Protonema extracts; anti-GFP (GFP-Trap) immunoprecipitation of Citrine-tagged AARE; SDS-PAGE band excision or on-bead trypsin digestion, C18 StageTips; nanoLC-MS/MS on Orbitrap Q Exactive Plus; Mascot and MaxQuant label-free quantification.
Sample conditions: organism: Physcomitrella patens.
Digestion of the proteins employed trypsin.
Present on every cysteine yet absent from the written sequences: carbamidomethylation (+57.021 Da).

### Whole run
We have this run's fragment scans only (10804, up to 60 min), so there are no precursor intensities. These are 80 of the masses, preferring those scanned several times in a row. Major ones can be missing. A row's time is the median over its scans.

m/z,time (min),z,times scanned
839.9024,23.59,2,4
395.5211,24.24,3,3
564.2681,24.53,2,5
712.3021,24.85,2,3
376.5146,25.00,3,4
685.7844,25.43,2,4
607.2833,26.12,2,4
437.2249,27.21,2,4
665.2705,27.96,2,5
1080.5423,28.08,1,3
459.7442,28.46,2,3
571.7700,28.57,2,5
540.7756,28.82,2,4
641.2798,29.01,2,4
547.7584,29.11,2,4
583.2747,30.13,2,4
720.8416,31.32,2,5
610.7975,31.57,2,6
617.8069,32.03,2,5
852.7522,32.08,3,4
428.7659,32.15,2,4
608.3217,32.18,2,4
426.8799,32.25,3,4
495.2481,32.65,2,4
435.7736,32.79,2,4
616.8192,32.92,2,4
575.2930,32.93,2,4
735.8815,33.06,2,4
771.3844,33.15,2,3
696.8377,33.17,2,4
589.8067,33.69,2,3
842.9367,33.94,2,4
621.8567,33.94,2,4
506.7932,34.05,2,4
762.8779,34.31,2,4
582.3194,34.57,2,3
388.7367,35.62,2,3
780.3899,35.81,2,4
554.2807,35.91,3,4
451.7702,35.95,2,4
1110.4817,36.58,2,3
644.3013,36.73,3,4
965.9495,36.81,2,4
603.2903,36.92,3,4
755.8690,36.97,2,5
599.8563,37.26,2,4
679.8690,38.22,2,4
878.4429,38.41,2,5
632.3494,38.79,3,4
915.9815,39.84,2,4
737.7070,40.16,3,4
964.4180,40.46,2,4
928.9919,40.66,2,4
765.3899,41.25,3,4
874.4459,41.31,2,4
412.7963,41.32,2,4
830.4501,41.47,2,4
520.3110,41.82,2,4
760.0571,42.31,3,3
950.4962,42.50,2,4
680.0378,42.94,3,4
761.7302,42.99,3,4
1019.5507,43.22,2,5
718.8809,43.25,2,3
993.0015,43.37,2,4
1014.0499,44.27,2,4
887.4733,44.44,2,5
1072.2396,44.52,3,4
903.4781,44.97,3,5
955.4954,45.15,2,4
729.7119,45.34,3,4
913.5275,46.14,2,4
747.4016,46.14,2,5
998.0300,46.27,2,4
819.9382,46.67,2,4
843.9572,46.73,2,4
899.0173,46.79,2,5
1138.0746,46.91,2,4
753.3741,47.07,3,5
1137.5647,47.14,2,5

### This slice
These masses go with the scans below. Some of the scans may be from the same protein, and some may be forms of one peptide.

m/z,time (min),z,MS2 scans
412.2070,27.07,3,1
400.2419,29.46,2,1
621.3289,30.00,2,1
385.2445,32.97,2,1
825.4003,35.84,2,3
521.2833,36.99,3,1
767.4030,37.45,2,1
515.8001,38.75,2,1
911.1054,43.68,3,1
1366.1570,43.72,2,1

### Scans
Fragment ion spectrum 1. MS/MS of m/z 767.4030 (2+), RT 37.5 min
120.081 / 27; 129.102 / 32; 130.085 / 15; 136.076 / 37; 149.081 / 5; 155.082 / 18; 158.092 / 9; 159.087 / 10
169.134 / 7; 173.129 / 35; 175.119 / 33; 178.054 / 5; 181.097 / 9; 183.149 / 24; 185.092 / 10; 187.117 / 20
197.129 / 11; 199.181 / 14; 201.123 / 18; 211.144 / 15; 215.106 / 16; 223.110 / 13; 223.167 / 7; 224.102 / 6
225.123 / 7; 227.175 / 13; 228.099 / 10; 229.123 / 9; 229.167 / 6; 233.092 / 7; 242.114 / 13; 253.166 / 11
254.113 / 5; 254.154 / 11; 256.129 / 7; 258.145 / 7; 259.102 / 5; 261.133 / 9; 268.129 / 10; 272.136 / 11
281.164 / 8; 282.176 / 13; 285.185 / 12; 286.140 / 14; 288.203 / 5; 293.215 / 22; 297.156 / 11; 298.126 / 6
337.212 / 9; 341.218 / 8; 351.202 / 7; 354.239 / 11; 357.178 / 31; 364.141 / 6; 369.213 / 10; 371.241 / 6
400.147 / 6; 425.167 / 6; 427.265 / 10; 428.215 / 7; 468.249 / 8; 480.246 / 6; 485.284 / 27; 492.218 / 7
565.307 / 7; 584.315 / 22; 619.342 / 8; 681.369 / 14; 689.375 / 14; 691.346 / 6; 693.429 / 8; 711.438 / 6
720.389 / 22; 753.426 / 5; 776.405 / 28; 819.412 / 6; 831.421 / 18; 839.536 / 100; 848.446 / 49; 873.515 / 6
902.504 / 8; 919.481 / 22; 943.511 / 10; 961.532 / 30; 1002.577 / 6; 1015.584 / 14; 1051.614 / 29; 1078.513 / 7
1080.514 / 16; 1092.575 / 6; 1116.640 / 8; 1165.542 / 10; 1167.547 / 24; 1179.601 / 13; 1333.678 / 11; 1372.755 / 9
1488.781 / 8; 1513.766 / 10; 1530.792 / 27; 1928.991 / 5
Peak labels:
y_6: 619.342
y_7 +T: 720.389
y_8 +Q: 848.446
y_9 +L: 961.532
y_10 +M: 1092.575
y_11 +S: 1179.601
y_13 +GP: 1333.678
b_2 +SI: 201.123
b_3 +G: 258.145
y_1-H2O: 129.102
y_1-NH3: 130.085
y_8-NH3: 831.421
a_2: 173.129
Proposed sequence: SIGPSMLQTGTSNLK [0.99]

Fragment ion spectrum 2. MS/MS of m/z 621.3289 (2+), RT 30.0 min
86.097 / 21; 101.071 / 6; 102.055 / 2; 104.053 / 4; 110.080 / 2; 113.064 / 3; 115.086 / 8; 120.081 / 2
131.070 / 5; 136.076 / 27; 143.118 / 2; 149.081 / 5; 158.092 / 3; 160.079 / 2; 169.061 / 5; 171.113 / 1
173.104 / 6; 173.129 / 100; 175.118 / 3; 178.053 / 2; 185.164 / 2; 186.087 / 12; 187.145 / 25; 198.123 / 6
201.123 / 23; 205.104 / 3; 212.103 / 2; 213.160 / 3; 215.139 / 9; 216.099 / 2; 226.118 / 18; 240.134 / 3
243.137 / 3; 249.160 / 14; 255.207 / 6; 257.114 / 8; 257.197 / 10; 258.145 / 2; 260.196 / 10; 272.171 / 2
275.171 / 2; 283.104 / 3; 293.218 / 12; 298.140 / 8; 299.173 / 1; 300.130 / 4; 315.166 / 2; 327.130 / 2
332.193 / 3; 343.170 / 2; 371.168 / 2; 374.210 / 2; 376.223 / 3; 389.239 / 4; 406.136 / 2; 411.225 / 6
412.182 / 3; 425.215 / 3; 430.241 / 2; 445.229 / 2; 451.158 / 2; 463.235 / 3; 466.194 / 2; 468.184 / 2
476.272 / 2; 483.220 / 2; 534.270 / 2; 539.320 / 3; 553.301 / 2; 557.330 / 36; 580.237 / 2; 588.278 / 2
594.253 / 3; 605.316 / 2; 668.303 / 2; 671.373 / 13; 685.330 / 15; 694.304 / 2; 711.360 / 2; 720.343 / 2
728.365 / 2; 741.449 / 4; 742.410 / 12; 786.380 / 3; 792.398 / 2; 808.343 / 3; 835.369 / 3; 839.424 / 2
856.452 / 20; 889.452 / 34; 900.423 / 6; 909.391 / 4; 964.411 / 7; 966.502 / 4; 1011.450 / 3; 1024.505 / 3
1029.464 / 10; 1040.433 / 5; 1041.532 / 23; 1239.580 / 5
Peak labels:
y_2 +LK: 260.196
y_3 +E: 389.239
y_5 +PA: 557.330
y_6 +N: 671.373
y_7 +A: 742.410
y_8 +N: 856.452
y_10 +GQ: 1041.532
b_2 +SI: 201.123
b_3 +G: 258.145
b_7: 685.330
y_5-H2O: 539.320
y_8-NH3: 839.424
y_9-H2O: 966.502
y_10-NH3: 1024.505
b_3-H2O: 240.134
b_5-NH3: 483.220
b_7-NH3: 668.303
a_2: 173.129
IG-CO internal: 143.118
GQ-CO internal: 158.092
IG internal: 171.113
GQ internal: 186.087
NP internal: 212.103
PAE internal: 298.140
IGQ internal: 299.173
GQN internal: 300.130
GQNA internal: 371.168
PAEL internal: 411.225
NPAE internal: 412.182
imm. L/I: 86.097
imm. Q: 101.071
imm. E: 102.055
Proposed sequence: SIGQNANPAELK [0.99]
Likely interfering peptide: SIMTNCAMNAK/2 at m/z 620.78, with y_3 332.193, y_4 463.235, y_5 534.270, y_6 694.304, y_7 808.343, y_8 909.391, y_9 1040.433

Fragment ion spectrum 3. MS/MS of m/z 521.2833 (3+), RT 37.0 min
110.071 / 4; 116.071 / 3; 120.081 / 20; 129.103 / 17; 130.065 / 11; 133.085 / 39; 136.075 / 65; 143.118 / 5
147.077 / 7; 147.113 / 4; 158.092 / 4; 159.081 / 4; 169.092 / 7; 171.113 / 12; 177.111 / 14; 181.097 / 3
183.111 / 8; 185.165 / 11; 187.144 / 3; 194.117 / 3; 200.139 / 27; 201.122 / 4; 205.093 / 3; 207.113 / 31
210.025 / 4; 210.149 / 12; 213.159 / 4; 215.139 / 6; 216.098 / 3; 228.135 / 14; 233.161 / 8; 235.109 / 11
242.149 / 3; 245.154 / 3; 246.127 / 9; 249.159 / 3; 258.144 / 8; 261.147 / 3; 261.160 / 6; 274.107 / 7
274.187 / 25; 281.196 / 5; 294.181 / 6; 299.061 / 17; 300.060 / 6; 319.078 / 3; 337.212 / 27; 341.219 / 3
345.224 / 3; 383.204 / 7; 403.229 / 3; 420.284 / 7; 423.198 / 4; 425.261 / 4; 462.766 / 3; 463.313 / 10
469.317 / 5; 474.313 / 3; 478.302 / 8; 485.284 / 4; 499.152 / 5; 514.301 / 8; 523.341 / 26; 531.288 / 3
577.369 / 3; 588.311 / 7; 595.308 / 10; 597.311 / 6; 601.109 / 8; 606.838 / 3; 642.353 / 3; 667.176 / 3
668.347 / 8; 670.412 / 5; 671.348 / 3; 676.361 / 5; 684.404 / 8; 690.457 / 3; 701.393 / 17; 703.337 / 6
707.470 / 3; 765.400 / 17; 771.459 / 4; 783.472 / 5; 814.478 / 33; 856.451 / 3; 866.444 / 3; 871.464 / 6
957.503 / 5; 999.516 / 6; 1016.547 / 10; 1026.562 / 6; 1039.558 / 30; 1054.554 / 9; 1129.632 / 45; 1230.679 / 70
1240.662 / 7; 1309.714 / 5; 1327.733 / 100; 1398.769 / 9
Peak labels:
y_2 +VR: 274.187
y_3 +E: 403.229
y_8: 1016.547
y_9 +L: 1129.632
y_10 +T: 1230.679
y_11 +P: 1327.733
y_12 +A: 1398.769
b_2 +YA: 235.109
y_1-NH3: 158.092
y_5-NH3: 671.348
y_7-NH3: 871.464
y_8-NH3: 999.516
y_10-H2O++: 606.838
y_11-H2O: 1309.714
b_8-H2O: 856.451
a_2: 207.113
QSIR internal: 485.284
imm. Y: 136.075
Proposed sequence: YAPTLQSIREEVR [0.99]
Likely interfering peptide: NILLNEGIR/2 at m/z 521.31, with b_2 228.135, b_3 341.219, y_3 345.224, y_5 588.311, y_6 701.393, y_7 814.478

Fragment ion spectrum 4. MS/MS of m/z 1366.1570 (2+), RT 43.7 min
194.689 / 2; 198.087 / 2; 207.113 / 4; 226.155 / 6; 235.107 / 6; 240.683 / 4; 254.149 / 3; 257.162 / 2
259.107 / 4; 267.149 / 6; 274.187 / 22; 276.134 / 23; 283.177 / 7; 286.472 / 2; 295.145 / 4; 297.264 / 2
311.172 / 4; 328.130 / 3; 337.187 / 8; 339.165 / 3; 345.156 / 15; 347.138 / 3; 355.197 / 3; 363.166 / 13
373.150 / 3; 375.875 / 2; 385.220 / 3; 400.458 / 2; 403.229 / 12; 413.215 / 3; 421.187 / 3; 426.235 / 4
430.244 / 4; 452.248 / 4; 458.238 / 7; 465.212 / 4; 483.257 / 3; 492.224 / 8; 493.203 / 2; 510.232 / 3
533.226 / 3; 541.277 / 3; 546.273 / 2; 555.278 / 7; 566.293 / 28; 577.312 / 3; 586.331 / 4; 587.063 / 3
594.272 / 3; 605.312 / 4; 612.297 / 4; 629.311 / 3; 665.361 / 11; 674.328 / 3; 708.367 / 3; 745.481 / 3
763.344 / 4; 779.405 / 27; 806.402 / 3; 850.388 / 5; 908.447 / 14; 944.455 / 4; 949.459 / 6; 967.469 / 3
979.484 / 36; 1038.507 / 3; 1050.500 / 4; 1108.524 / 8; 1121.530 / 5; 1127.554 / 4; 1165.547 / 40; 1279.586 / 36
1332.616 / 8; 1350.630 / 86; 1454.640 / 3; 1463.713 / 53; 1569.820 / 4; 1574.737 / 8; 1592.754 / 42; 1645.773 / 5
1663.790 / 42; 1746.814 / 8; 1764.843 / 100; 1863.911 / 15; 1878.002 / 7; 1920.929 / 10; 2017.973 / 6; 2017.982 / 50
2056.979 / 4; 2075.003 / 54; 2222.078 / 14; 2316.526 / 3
Peak labels:
y_2 +VR: 274.187
y_3 +E: 403.229
y_4 +Y: 566.293
y_5 +V: 665.361
y_6 +N: 779.405
y_7 +E: 908.447
y_8 +A: 979.484
y_9 +E: 1108.524
y_10 +G: 1165.547
y_11 +N: 1279.586
y_12 +A: 1350.630
y_13 +I: 1463.713
y_14 +E: 1592.754
y_15 +A: 1663.790
y_16 +T: 1764.843
y_17 +V: 1863.911
y_18 +G: 1920.929
y_19 +P: 2017.982
y_20 +G: 2075.003
y_21 +F: 2222.078
b_2 +FQ: 276.134
b_3 +S: 363.166
b_4 +F: 510.232
b_9: 967.469
y_2-NH3: 257.162
y_3-H2O: 385.220
y_12-H2O: 1332.616
y_14-H2O: 1574.737
y_15-H2O: 1645.773
y_16-H2O: 1746.814
y_20-H2O: 2056.979
b_2-NH3: 259.107
b_3-H2O: 345.156
b_4-H2O: 492.224
b_4-NH3: 493.203
b_8-H2O: 850.388
b_9-H2O: 949.459
b_10-H2O: 1050.500
SF-CO internal: 207.113
SF internal: 235.107
PGV internal: 254.149
FF-CO internal: 267.149
FF internal: 295.145
GPGV internal: 311.172
PGVT internal: 355.197
PGVTA internal: 426.235
PGVTAE internal: 555.278
Proposed sequence: FQSFFGPGVTAEIANGEAENVYEVR [0.99]

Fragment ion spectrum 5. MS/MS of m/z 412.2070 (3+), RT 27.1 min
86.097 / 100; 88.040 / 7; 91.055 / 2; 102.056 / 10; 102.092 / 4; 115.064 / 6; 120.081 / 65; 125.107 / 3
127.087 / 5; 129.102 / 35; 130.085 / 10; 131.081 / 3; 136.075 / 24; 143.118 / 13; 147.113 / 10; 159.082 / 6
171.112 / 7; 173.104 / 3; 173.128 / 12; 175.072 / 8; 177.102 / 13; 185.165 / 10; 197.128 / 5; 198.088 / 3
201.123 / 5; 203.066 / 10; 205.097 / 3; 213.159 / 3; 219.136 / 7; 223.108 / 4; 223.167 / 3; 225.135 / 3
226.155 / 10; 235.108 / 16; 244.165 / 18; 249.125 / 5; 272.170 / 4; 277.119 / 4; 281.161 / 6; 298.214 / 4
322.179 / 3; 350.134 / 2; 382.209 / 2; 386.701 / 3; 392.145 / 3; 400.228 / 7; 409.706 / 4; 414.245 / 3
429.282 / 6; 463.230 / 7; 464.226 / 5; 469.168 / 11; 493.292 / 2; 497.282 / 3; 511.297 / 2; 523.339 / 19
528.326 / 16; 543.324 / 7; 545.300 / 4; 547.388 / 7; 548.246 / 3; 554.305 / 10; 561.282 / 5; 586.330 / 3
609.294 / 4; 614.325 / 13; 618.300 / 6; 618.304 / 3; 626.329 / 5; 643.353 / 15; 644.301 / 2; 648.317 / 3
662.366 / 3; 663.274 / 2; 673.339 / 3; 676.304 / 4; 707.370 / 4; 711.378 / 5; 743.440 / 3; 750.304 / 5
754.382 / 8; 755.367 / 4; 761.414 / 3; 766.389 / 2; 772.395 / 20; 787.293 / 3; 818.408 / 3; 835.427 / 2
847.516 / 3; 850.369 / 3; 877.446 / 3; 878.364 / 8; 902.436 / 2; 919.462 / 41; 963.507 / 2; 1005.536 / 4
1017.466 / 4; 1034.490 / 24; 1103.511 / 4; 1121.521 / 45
Peak labels:
y_1 +K: 147.113
y_2 +P: 244.165
y_4 +RQ: 528.326
y_5 +D: 643.353
y_5++: 322.179
y_6 +E: 772.395
y_6++: 386.701
y_7 +F: 919.462
y_8 +D: 1034.490
y_9 +S: 1121.521
b_2 +LS: 201.123
y_1-H2O: 129.102
y_1-NH3: 130.085
y_2-H2O: 226.155
y_4-NH3: 511.297
y_5-NH3: 626.329
y_6-H2O: 754.382
y_6-NH3: 755.367
y_7-NH3: 902.436
y_8-NH3: 1017.466
y_9-H2O: 1103.511
a_2: 173.128
SD-CO internal: 175.072
SD internal: 203.066
FE-CO internal: 249.125
FE internal: 277.119
SDF internal: 350.134
DFE internal: 392.145
FEDR internal: 548.246
imm. L/I: 86.097
imm. D: 88.040
imm. E: 102.056
imm. F: 120.081
Proposed sequence: LSDFEDRQPK [0.99]

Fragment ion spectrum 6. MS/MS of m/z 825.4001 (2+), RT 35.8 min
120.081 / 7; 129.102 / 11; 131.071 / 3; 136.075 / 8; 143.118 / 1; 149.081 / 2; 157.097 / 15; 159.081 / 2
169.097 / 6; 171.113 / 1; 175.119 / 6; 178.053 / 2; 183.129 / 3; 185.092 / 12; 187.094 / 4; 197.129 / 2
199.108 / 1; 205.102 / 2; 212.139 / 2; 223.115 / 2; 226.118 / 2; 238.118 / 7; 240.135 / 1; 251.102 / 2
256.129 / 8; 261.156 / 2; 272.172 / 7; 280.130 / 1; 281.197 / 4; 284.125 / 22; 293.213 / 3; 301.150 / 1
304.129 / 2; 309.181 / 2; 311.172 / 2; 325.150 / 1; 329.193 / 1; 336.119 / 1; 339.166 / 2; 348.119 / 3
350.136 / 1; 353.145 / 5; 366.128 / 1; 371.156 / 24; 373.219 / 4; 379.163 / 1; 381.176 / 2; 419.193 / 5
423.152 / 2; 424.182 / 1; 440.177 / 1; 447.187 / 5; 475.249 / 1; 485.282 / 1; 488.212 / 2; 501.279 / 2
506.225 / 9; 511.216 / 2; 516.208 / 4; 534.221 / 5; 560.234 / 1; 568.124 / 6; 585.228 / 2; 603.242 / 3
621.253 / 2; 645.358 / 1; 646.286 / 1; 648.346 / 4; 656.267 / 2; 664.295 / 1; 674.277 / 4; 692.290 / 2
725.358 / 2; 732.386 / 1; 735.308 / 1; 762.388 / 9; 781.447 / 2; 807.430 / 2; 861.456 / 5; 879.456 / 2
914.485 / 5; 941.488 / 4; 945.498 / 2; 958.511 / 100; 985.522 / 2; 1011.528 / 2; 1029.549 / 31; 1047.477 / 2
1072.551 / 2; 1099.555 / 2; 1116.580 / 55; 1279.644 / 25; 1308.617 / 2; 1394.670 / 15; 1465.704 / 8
Peak labels:
y_1 +R: 175.119
y_2 +P: 272.172
y_3 +T: 373.219
y_4 +Q: 501.279
y_5 +F: 648.346
y_6 +N: 762.388
y_7 +V: 861.456
y_8 +P: 958.511
y_9 +A: 1029.549
y_10 +S: 1116.580
y_11 +Y: 1279.644
y_12 +D: 1394.670
y_13 +A: 1465.704
b_2 +SP: 185.092
b_3 +A: 256.129
b_4 +D: 371.156
b_5 +Y: 534.221
b_6 +S: 621.253
b_7 +A: 692.290
y_8-NH3: 941.488
y_10-NH3: 1099.555
b_3-H2O: 238.118
b_4-H2O: 353.145
b_5-H2O: 516.208
b_6-H2O: 603.242
b_7-H2O: 674.277
a_2: 157.097
a_5: 506.225
a_7: 664.295
PA internal: 169.097
TP-CO internal: 171.113
PV internal: 197.129
TP internal: 199.108
YS internal: 251.102
PAD internal: 284.125
PVN internal: 311.172
DYS-H2O internal: 348.119
ADY internal: 350.136
DYS internal: 366.128
YSAP internal: 419.193
PADY internal: 447.187
imm. F: 120.081
imm. Y: 136.075
Proposed sequence: SPADYSAPVNFQTPR [0.99]

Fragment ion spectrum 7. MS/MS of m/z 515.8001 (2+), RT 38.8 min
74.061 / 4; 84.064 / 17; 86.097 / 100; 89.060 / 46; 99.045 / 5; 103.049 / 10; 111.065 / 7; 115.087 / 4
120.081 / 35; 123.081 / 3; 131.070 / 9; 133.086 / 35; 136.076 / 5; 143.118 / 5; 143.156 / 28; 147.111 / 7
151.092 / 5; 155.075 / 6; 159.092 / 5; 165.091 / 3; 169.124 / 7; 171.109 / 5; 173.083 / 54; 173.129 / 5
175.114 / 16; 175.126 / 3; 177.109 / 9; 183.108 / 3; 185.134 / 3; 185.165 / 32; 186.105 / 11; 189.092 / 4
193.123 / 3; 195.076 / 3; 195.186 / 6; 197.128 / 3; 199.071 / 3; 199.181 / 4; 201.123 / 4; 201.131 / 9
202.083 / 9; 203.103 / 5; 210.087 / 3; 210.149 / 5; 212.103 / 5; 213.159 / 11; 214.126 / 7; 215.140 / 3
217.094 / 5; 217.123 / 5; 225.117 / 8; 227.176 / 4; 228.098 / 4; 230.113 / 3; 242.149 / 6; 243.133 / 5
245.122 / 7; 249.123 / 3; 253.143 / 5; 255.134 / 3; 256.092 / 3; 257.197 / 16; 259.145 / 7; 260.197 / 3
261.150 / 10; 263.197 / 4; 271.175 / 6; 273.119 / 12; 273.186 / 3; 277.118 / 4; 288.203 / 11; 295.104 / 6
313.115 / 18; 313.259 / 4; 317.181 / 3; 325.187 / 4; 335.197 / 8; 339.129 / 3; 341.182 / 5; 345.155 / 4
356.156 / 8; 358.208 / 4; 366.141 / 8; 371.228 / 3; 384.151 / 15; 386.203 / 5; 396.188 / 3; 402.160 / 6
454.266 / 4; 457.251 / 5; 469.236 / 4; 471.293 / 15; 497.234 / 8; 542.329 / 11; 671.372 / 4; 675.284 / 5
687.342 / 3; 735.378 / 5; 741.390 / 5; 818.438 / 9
Peak labels:
y_1 +K: 147.111
y_2 +L: 260.197
y_4 +PN: 471.293
y_5 +A: 542.329
y_6 +E: 671.372
y_7 +F: 818.438
b_2 +LV: 213.159
y_4-NH3: 454.266
a_2: 185.165
PNL internal: 325.187
imm. L/I: 86.097
imm. F: 120.081
Proposed sequence: LVFEAPNLK [0.75]; or another sequence or form [0.25]

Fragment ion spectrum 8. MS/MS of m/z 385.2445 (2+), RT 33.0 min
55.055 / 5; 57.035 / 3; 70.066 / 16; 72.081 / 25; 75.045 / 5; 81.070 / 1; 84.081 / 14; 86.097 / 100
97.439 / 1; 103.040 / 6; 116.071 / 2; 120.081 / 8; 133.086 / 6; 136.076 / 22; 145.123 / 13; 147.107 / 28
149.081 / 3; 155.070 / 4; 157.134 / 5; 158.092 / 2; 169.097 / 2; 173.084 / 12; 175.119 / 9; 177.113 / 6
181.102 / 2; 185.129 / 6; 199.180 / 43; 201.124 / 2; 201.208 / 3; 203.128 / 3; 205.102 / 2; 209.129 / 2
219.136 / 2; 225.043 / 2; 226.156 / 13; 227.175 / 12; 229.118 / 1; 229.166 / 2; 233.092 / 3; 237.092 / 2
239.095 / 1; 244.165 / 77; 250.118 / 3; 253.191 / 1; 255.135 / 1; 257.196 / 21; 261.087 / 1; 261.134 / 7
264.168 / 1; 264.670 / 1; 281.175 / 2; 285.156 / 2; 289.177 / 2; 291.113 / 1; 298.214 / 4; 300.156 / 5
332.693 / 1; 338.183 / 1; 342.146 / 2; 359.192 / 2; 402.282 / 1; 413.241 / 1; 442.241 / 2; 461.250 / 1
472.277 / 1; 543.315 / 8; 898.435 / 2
Peak labels:
y_2 +PK: 244.165
y_3 +D: 359.192
y_4 +L: 472.277
y_5 +A: 543.315
b_2 +LI: 227.175
b_3 +A: 298.214
y_2-H2O: 226.156
a_2: 199.180
IA-CO internal: 157.134
IA internal: 185.129
LD-CO internal: 201.124
LD internal: 229.118
ALD internal: 300.156
IALD internal: 413.241
imm. P: 70.066
imm. K-NH3: 84.081
imm. L/I: 86.097
Proposed sequence: LIALDPK [0.85]; or another sequence or form [0.15]

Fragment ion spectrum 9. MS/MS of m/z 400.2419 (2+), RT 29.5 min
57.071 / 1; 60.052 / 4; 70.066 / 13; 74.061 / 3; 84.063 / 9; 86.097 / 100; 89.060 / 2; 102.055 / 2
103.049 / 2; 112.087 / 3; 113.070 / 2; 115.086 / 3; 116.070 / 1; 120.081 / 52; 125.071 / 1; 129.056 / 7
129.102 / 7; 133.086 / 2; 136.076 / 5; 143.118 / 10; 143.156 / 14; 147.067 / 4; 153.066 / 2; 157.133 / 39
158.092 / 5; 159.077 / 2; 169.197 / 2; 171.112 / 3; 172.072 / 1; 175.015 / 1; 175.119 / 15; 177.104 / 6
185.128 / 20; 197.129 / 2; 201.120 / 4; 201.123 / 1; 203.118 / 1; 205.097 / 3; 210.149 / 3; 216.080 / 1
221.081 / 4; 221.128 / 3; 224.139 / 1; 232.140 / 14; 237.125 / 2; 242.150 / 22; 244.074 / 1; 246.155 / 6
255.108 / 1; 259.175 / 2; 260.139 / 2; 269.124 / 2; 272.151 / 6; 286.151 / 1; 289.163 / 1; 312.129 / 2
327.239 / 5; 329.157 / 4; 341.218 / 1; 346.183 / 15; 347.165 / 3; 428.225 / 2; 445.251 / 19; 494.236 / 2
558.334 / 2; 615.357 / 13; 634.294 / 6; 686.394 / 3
Peak labels:
y_1 +R: 175.119
y_2 +N: 289.163
y_3 +G: 346.183
y_4 +V: 445.251
y_5 +L: 558.334
y_6 +G: 615.357
y_7 +A: 686.394
b_2 +LA: 185.128
b_3 +G: 242.150
y_1-NH3: 158.092
y_3-NH3: 329.157
y_4-NH3: 428.225
b_3-H2O: 224.139
a_2: 157.133
GL-CO internal: 143.118
GL internal: 171.112
GN internal: 172.072
AGLV internal: 341.218
imm. L/I: 86.097
imm. R-NH3: 112.087
Proposed sequence: LAGLVGNR [0.99]

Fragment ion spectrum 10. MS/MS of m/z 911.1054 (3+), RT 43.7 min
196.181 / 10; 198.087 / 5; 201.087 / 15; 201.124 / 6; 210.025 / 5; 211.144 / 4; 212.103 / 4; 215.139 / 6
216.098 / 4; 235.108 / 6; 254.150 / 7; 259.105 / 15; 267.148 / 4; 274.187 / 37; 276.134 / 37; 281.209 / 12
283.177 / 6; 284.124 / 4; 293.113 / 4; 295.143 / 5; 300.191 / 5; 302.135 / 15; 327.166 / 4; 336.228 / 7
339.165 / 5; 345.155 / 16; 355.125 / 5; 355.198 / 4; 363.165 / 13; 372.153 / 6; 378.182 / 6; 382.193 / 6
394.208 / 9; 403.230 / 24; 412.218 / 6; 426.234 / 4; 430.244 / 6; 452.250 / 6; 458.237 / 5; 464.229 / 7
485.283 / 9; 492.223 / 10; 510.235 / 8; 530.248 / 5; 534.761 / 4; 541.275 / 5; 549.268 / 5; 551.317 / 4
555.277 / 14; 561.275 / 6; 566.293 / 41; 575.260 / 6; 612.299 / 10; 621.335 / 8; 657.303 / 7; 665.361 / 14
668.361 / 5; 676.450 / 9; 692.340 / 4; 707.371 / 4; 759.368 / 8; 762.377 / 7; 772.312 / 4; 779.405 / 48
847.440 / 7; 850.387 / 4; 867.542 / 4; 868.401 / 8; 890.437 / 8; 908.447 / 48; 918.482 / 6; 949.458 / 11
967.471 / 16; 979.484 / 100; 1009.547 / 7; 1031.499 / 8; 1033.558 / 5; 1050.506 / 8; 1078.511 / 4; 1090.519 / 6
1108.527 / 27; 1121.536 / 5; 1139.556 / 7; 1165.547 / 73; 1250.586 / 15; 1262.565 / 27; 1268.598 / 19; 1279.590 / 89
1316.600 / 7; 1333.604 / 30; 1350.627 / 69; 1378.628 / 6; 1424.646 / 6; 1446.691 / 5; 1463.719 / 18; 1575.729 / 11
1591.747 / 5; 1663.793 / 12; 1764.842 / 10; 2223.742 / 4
Same neutral mass as scan 4, at another charge and at about the same time. The peaks in common include scan 4's y_8, y_9, y_10, y_11, y_12, y_13, y_15 and y_16.
Peak labels:
y_2 +VR: 274.187
y_3 +E: 403.230
y_4 +Y: 566.293
y_5 +V: 665.361
y_6 +N: 779.405
y_7 +E: 908.447
y_8 +A: 979.484
y_9 +E: 1108.527
y_10 +G: 1165.547
y_11 +N: 1279.590
y_12 +A: 1350.627
y_13 +I: 1463.719
y_15 +AE: 1663.793
y_16 +T: 1764.842
b_2 +FQ: 276.134
b_3 +S: 363.165
b_4 +F: 510.235
b_5 +F: 657.303
b_8 +GPG: 868.401
b_9 +V: 967.471
b_11 +TA: 1139.556
b_12 +E: 1268.598
y_4-NH3: 549.268
y_6-NH3: 762.377
y_7-H2O: 890.437
y_9-H2O: 1090.519
y_11-NH3: 1262.565
y_12-NH3: 1333.604
y_13-NH3: 1446.691
y_14-NH3: 1575.729
b_2-NH3: 259.105
b_3-H2O: 345.155
b_4-H2O: 492.223
b_8-H2O: 850.387
b_9-H2O: 949.458
b_10-H2O: 1050.506
b_11-H2O: 1121.536
b_12-H2O: 1250.586
QS-H2O internal: 198.087
AE internal: 201.087
VT internal: 201.124
GPG internal: 212.103
QS internal: 216.098
SF internal: 235.108
PGV internal: 254.150
FF-CO internal: 267.148
TAE-H2O internal: 284.124
YE internal: 293.113
FF internal: 295.143
TAE internal: 302.135
PGVT internal: 355.198
ANGE internal: 372.153
PGVTA internal: 426.234
PGVTAE internal: 555.277
Proposed sequence: FQSFFGPGVTAEIANGEAENVYEVR [0.99]

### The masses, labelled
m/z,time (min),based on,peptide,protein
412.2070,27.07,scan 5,LSDFEDRQPK,Thylakoid membrane protein slr0575 (A0A2K1KM28)
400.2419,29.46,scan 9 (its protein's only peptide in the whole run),LAGLVGNR,chlL (rests on one peptide)
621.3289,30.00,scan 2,SIGQNANPAELK,"Photosystem I reaction center subunit II, chloroplastic (A9REG3)"
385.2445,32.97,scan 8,LIALDPK,Thylakoid membrane protein slr0575 (A0A2K1KM28)
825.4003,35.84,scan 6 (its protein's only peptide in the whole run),SPADYSAPVNFQTPR,Uncharacterized protein (A0A2K1II50) (rests on one peptide)
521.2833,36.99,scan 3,YAPTLQSIREEVR,Thylakoid membrane protein slr0575 (A0A2K1KM28)
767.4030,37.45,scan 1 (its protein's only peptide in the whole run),SIGPSMLQTGTSNLK,RRM domain-containing protein (A0A2K1KVQ0) (rests on one peptide)
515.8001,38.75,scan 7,LVFEAPNLK (uncertain),"Thylakoid membrane protein slr0575 (A0A2K1KM28), if the peptide is right"
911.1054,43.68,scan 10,FQSFFGPGVTAEIANGEAENVYEVR,Thylakoid membrane protein slr0575 (A0A2K1KM28)
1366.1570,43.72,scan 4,FQSFFGPGVTAEIANGEAENVYEVR,Thylakoid membrane protein slr0575 (A0A2K1KM28)

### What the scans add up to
- Scans 3, 4, 5, 8 and 10: 4 peptides of Thylakoid membrane protein slr0575 (LOC112281740, A0A2K1KM28, Physcomitrium patens). These scans cover residues 192-204 and 221-262 of its 266 residues. Scan 7 may belong here too.